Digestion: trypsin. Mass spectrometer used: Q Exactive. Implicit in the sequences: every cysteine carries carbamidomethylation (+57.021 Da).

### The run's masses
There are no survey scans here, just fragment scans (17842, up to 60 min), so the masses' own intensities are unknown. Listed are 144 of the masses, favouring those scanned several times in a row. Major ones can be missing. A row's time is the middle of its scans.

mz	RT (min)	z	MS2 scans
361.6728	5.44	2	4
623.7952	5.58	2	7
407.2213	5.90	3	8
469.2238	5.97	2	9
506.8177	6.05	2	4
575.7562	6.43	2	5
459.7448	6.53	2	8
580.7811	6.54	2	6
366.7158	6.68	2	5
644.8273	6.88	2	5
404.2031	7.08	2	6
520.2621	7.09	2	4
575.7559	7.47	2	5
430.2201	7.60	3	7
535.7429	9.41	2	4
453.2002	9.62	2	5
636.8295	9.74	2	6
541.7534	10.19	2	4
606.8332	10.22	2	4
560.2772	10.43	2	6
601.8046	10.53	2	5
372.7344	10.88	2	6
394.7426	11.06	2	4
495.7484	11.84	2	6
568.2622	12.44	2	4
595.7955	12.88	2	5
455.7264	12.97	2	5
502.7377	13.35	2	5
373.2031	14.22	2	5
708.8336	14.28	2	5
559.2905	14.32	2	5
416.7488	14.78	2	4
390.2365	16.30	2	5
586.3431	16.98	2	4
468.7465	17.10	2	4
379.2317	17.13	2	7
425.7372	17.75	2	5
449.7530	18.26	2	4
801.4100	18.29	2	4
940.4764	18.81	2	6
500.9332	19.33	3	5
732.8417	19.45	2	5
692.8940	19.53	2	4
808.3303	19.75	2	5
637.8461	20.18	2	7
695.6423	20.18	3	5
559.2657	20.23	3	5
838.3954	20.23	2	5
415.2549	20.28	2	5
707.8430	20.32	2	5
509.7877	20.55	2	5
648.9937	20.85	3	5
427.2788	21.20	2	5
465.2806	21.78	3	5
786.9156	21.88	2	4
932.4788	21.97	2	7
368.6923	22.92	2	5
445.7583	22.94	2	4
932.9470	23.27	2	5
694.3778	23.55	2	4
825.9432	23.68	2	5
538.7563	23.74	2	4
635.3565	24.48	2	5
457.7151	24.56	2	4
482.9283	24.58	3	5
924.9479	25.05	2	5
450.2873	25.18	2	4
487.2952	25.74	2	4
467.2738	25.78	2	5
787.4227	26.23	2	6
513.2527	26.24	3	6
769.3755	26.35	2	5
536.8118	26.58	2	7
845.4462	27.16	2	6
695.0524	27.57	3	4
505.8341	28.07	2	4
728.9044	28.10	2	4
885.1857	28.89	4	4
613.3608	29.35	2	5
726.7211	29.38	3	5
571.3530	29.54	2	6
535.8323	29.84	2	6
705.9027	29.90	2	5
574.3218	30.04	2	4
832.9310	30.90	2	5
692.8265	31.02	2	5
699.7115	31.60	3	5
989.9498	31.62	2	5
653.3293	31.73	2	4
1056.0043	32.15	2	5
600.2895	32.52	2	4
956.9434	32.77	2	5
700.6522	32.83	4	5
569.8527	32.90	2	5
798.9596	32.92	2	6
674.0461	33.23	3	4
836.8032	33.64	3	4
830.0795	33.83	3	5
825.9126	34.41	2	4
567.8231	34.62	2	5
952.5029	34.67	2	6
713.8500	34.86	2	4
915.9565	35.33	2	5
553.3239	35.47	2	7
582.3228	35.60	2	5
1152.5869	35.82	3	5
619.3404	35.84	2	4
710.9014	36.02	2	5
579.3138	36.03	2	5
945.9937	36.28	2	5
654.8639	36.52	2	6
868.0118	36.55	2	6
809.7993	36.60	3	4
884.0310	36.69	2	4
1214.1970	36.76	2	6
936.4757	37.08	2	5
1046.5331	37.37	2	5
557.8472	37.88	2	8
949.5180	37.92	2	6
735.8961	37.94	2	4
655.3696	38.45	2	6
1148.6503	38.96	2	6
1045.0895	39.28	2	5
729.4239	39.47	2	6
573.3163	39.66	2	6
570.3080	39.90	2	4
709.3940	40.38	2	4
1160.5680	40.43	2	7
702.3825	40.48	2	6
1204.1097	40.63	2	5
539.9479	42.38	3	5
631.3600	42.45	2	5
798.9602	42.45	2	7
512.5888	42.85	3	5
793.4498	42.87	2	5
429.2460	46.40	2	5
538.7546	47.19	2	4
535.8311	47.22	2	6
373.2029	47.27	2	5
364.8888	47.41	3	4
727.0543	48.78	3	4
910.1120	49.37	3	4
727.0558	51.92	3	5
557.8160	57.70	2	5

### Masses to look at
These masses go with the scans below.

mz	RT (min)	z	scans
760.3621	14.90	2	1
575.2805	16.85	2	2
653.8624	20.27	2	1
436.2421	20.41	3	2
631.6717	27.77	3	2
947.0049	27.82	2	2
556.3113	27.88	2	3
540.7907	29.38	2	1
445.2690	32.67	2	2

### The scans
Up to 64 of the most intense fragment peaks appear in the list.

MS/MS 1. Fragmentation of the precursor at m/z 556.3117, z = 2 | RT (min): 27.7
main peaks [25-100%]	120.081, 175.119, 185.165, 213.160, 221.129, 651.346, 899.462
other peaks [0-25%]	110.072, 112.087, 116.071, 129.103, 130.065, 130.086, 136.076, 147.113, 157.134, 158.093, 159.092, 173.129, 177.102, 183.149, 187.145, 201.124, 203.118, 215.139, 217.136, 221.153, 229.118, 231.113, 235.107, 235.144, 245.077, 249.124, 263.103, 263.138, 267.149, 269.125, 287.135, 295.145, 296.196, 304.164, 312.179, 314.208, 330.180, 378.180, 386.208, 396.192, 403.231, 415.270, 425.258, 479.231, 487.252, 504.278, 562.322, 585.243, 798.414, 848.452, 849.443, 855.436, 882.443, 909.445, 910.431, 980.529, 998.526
Matches: {"LVTFFTVER": "99%"}
Matched peaks: 112.087: imm. R-NH3, 120.081: imm. F, 158.093: y1-NH3, 173.129: internal VT-CO, 175.119: y1, 185.165: a2, 201.124: internal VT, 213.160: b2, 221.129: internal TF-CO, 229.118: internal VE, 231.113: internal TF-H2O, 249.124: internal TF, 267.149: internal FF-CO, 287.135: y2-NH3, 295.145: internal FF, 296.196: b3-H2O, 304.164: y2, 314.208: b3, 378.180: internal TFF-H2O, 386.208: y3-NH3, 396.192: internal TFF, 403.231: y3, 487.252: y4-NH3, 504.278: y4, 651.346: y5, 798.414: y6, 882.443: y7-NH3, 899.462: y7, 980.529: y8-H2O, 998.526: y8

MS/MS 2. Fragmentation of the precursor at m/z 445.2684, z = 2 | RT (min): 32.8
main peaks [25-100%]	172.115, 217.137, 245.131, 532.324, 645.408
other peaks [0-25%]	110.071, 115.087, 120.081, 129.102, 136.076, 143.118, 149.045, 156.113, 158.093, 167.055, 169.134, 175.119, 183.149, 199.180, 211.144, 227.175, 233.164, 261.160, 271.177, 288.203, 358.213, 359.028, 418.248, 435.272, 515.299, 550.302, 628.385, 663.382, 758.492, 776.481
Matches: {"MLLPFLR": "99%"}
Matched peaks: 120.081: imm. F, 158.093: y1-NH3, 175.119: y1, 183.149: internal LP-CO, 199.180: internal LL-CO, 211.144: internal LP, 217.137: a2, 227.175: internal LL, 233.164: internal FL-CO, 245.131: b2, 261.160: internal FL, 271.177: y2-NH3, 288.203: y2, 358.213: b3, 418.248: y3-NH3, 435.272: y3, 515.299: y4-NH3, 532.324: y4, 628.385: y5-NH3, 645.408: y5, 758.492: y6

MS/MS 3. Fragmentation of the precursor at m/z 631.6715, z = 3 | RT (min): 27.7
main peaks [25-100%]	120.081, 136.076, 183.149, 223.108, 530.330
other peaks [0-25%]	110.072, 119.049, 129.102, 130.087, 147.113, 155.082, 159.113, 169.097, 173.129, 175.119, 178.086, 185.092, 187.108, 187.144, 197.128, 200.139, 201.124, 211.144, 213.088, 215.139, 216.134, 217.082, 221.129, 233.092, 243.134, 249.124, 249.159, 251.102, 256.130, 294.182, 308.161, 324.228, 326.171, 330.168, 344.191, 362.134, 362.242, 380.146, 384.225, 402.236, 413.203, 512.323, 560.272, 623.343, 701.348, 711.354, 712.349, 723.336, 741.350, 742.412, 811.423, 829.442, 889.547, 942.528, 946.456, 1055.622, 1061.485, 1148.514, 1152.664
Matches: {"YSEITFPILSPDPASKK": "99%"}
Matched peaks: 120.081: imm. F, 129.102: y1-H2O, 130.087: y1-NH3, 136.076: imm. Y, 147.113: y1, 169.097: internal PA, 173.129: internal LS-CO, 183.149: internal PI-CO, 185.092: internal SP, 187.144: internal IT-CO, 197.128: internal IT-H2O, 201.124: internal LS, 211.144: internal PI, 213.088: internal PD, 215.139: internal IT, 216.134: internal SK, 217.082: internal SE, 221.129: internal TF-CO, 223.108: a2, 233.092: b2-H2O, 243.134: internal EI, 249.124: internal TF, 251.102: b2, 256.130: internal PAS, 324.228: internal PIL, 330.168: internal SEI, 362.134: b3-H2O, 362.242: y3, 380.146: b3, 384.225: internal PASK, 413.203: internal LSPD, 512.323: y5-H2O, 530.330: y5, 623.343: internal PILSPD, 723.336: b6-H2O, 741.350: b6, 742.412: y7, 829.442: y8, 942.528: y9, 1152.664: y11

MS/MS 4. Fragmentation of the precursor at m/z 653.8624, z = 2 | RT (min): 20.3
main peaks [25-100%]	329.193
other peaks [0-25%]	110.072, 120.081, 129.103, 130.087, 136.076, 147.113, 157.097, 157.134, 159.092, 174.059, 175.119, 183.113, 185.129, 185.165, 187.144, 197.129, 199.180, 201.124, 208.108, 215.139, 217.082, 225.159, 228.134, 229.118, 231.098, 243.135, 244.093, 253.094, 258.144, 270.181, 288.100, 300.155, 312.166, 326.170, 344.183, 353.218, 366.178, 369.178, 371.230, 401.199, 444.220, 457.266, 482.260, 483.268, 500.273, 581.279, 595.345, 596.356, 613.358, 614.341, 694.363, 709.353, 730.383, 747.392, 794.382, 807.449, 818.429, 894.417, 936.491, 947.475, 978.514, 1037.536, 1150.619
Matches: {"GLVTEIIHDPGR": "90%", "GVLTEIIHDPGR": "5%"}
Matched peaks for the first candidate: 110.072: imm. H, 175.119: y1, 183.113: internal VT-H2O, 201.124: internal VT, 215.139: internal EI-CO, 231.098: internal TE, 243.135: internal EI, 253.094: internal HD, 270.181: b3, 312.166: y3-NH3, 326.170: internal TEI-H2O, 329.193: y3, 344.183: internal TEI, 353.218: b4-H2O, 366.178: internal IHD, 371.230: b4, 444.220: y4, 457.266: internal TEII, 482.260: b5-H2O, 500.273: b5, 581.279: y5, 595.345: b6-H2O, 613.358: b6, 694.363: y6, 807.449: y7, 936.491: y8, 1037.536: y9

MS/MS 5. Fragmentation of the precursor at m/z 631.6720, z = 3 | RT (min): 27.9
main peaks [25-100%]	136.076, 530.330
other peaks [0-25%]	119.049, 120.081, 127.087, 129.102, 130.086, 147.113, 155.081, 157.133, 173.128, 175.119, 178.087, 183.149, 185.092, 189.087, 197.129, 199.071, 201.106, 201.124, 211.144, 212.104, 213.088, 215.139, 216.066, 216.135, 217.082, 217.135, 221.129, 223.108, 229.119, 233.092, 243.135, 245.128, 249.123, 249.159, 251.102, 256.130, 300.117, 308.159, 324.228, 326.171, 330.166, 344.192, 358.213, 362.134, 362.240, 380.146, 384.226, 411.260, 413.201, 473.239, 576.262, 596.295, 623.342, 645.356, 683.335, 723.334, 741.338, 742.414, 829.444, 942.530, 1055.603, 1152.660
The same precursor as scan 3 and at about the same time. Shared peaks include scan 3's b6, y1, y3, y5, y7, y8, y9 and y11.
Matches: {"YSEITFPILSPDPASKK": "99%"}
Matched peaks: 120.081: imm. F, 129.102: y1-H2O, 130.086: y1-NH3, 136.076: imm. Y, 147.113: y1, 173.128: internal LS-CO, 183.149: internal PI-CO, 185.092: internal SP, 189.087: internal SE-CO, 197.129: internal IT-H2O, 199.071: internal SE-H2O, 201.124: internal LS, 211.144: internal PI, 213.088: internal PD, 215.139: internal IT, 216.135: internal SK, 217.082: internal SE, 217.135: internal FP-CO, 221.129: internal TF-CO, 223.108: a2, 233.092: b2-H2O, 243.135: internal EI, 245.128: internal FP, 249.123: internal TF, 251.102: b2, 256.130: internal PAS, 300.117: internal SPD, 324.228: internal PIL, 330.166: internal SEI, 358.213: internal FPI, 362.134: b3-H2O, 362.240: y3, 380.146: b3, 384.226: internal PASK, 411.260: internal PILS, 413.201: internal LSPD, 530.330: y5, 576.262: b5-H2O, 623.342: internal PILSPD, 645.356: y6, 723.334: b6-H2O, 741.338: b6, 742.414: y7, 829.444: y8, 942.530: y9, 1055.603: y10, 1152.660: y11

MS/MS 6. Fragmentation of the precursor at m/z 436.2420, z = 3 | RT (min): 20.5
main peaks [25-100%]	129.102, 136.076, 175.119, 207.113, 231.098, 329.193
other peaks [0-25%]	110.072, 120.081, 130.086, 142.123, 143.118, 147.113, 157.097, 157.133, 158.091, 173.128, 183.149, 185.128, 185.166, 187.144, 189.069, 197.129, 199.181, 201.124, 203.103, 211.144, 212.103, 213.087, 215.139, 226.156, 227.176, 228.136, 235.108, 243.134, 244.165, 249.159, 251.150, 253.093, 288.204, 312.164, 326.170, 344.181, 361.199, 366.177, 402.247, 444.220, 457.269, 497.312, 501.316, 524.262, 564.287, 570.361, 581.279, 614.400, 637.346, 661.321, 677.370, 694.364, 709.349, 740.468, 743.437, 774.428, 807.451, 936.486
Same neutral mass as scan 4, at another charge and at about the same time. Recurring here: scan 4's y1, y3, y4, y5, y6, y7 and y8.
Matches: {"GLVTEIIHDPGR": "98%"}
Matched peaks: 110.072: imm. H, 143.118: a2, 158.091: y1-NH3, 175.119: y1, 312.164: y3-NH3, 326.170: internal TEI-H2O, 329.193: y3, 344.181: internal TEI, 366.177: internal IHD, 444.220: y4, 457.269: internal TEII, 581.279: y5, 694.364: y6, 807.451: y7, 936.486: y8

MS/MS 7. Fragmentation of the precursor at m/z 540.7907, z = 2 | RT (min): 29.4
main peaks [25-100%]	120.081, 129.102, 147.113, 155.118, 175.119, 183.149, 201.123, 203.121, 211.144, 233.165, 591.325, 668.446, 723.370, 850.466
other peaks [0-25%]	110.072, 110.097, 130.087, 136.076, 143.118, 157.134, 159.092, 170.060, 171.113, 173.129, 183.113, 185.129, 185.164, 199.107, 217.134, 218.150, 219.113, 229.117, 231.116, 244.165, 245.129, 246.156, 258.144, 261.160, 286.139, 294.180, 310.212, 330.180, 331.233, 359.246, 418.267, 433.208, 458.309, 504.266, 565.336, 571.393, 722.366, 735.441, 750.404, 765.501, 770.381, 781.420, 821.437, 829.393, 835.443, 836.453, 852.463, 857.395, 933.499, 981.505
Matches: {"VMDGLFSLAK": "98%"}
Matched peaks: 120.081: imm. F, 129.102: y1-H2O, 130.087: y1-NH3, 147.113: y1, 201.123: y2-NH3, 203.121: a2, 218.150: y2, 231.116: b2, 286.139: internal DGL, 331.233: y3, 418.267: y4, 433.208: internal DGLF, 565.336: y5, 735.441: y7, 850.466: y8, 981.505: y9

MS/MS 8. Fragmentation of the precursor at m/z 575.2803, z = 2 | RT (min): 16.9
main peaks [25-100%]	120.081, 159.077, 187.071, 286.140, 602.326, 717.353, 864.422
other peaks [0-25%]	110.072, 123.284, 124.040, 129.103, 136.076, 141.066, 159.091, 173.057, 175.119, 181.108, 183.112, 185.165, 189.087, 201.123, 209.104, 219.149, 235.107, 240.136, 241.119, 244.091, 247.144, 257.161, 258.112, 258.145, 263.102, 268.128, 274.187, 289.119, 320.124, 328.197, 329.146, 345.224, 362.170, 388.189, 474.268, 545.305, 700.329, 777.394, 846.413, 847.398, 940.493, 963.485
Matches: {"GEVFDGAEAVR": "99%"}
Matched peaks: 120.081: imm. F, 159.077: a2, 173.057: internal DG, 175.119: y1, 187.071: b2, 219.149: internal VF-CO, 235.107: internal FD-CO, 244.091: internal DGA, 247.144: internal VF, 257.161: y2-NH3, 258.145: a3, 263.102: internal FD, 268.128: b3-H2O, 274.187: y2, 286.140: b3, 320.124: internal FDG, 328.197: y3-NH3, 329.146: internal GAEA, 345.224: y3, 362.170: internal VFD, 474.268: y4, 545.305: y5, 602.326: y6, 700.329: y7-NH3, 717.353: y7, 846.413: y8-H2O, 847.398: y8-NH3, 864.422: y8, 963.485: y9

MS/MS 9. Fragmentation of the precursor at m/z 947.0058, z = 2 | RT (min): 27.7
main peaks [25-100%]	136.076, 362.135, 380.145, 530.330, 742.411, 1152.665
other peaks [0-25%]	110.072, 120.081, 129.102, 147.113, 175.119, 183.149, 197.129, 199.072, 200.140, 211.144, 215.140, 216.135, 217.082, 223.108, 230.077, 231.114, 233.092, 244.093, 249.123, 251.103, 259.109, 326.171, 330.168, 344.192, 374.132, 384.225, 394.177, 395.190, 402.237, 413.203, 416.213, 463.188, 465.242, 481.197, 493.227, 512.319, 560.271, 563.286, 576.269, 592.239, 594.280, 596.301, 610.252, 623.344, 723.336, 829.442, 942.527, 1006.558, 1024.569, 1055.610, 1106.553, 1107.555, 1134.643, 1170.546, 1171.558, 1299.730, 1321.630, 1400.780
Same neutral mass as scan 5, at another charge and at about the same time. Recurring here: that scan's b3, y1, y5, y7, y8, y9, y10 and y11.
Matches: {"YSEITFPILSPDPASKK": "99%"}
Matched peaks: 120.081: imm. F, 129.102: y1-H2O, 136.076: imm. Y, 147.113: y1, 183.149: internal PI-CO, 197.129: internal IT-H2O, 199.072: internal SE-H2O, 211.144: internal PI, 215.140: internal IT, 216.135: internal SK, 217.082: internal SE, 223.108: a2, 231.114: internal TF-H2O, 233.092: b2-H2O, 249.123: internal TF, 251.103: b2, 330.168: internal SEI, 362.135: b3-H2O, 380.145: b3, 384.225: internal PASK, 413.203: internal LSPD, 493.227: b4, 512.319: y5-H2O, 530.330: y5, 576.269: b5-H2O, 594.280: b5, 596.301: internal PDPASK, 623.344: internal PILSPD, 723.336: b6-H2O, 742.411: y7, 829.442: y8, 942.527: y9, 1055.610: y10, 1134.643: y11-H2O, 1152.665: y11, 1299.730: y12, 1400.780: y13

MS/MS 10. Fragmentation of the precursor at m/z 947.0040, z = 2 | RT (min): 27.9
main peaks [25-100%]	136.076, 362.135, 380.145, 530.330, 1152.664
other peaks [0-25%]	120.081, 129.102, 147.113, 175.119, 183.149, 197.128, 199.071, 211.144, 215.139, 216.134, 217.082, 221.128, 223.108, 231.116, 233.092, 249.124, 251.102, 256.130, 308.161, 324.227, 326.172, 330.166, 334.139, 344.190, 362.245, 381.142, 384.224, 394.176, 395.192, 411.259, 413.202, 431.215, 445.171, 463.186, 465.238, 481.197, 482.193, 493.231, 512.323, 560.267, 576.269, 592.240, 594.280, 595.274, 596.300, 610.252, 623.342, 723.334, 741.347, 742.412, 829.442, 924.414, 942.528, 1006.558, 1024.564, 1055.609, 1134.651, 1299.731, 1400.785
Same neutral mass as scan 5, at another charge and at about the same time. Recurring here: scan 5's b6, y1, y5, y7, y8, y9, y10 and y11.
Matches: {"YSEITFPILSPDPASKK": "99%"}
Matched peaks: 120.081: imm. F, 129.102: y1-H2O, 136.076: imm. Y, 147.113: y1, 183.149: internal PI-CO, 197.128: internal IT-H2O, 199.071: internal SE-H2O, 211.144: internal PI, 215.139: internal IT, 216.134: internal SK, 217.082: internal SE, 221.128: internal TF-CO, 223.108: a2, 233.092: b2-H2O, 249.124: internal TF, 251.102: b2, 256.130: internal PAS, 324.227: internal PIL, 330.166: internal SEI, 362.135: b3-H2O, 380.145: b3, 384.224: internal PASK, 411.259: internal PILS, 413.202: internal LSPD, 431.215: internal SEIT, 465.238: a4, 493.231: b4, 512.323: y5-H2O, 530.330: y5, 576.269: b5-H2O, 594.280: b5, 623.342: internal PILSPD, 723.334: b6-H2O, 741.347: b6, 742.412: y7, 829.442: y8, 942.528: y9, 1055.609: y10, 1134.651: y11-H2O, 1152.664: y11, 1299.731: y12, 1400.785: y13

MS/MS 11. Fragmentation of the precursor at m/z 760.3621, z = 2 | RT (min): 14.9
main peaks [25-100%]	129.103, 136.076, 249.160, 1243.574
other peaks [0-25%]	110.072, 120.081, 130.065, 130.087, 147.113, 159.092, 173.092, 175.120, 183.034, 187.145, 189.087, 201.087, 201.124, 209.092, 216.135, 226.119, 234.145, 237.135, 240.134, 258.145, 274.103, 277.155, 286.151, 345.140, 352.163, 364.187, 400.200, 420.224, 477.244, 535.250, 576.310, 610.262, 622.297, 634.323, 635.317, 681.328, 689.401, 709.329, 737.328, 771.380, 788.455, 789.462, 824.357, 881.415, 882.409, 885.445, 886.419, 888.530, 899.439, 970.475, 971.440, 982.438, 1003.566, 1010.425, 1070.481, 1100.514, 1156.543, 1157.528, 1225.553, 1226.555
Matches: {"YLSGEAQHVDWSK": "99%"}
Matched peaks: 110.072: imm. H, 129.103: y1-H2O, 130.087: y1-NH3, 136.076: imm. Y, 147.113: y1, 159.092: imm. W, 173.092: internal EA-CO, 201.087: internal EA, 201.124: internal LS, 216.135: y2-H2O, 234.145: y2, 237.135: internal HV, 240.134: internal LSG-H2O, 249.160: a2, 258.145: internal LSG, 274.103: internal SGE, 277.155: b2, 345.140: internal SGEA, 352.163: internal HVD, 364.187: b3, 420.224: y3, 535.250: y4, 622.297: y11^2, 634.323: y5, 771.380: y6, 882.409: y7-NH3, 899.439: y7, 970.475: y8, 1100.514: b10, 1156.543: y10, 1225.553: y11-H2O, 1226.555: y11-NH3, 1243.574: y11

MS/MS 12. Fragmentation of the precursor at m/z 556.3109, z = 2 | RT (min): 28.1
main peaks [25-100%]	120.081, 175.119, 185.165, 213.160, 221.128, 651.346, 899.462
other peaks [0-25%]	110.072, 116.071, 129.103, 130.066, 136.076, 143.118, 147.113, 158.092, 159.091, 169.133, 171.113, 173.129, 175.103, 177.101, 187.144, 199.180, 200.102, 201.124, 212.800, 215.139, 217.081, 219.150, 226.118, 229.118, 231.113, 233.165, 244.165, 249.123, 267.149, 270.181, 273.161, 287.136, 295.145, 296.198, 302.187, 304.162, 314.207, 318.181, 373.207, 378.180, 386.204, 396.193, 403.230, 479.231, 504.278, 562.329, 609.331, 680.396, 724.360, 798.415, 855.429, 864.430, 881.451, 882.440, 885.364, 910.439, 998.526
The same precursor as scan 1 and at about the same time. The peaks in common include that scan's y1, y2, y3, y4, y5, y6, y7 and y8.
Matches: {"LVTFFTVER": "99%"}
Matched peaks: 120.081: imm. F, 158.092: y1-NH3, 173.129: internal VT-CO, 175.119: y1, 185.165: a2, 201.124: internal VT, 213.160: b2, 221.128: internal TF-CO, 229.118: internal VE, 231.113: internal TF-H2O, 249.123: internal TF, 267.149: internal FF-CO, 287.136: y2-NH3, 295.145: internal FF, 296.198: b3-H2O, 304.162: y2, 314.207: b3, 378.180: internal TFF-H2O, 386.204: y3-NH3, 396.193: internal TFF, 403.230: y3, 504.278: y4, 651.346: y5, 798.415: y6, 881.451: y7-H2O, 882.440: y7-NH3, 899.462: y7, 998.526: y8

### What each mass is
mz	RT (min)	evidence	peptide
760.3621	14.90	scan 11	YLSGEAQHVDWSK
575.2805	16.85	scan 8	GEVFDGAEAVR
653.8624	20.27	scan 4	GLVTEIIHDPGR
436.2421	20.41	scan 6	GLVTEIIHDPGR
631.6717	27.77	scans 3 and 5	YSEITFPILSPDPASKK
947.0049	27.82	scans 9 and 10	YSEITFPILSPDPASKK
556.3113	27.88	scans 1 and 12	LVTFFTVER
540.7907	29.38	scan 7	VMDGLFSLAK
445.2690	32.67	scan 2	MLLPFLR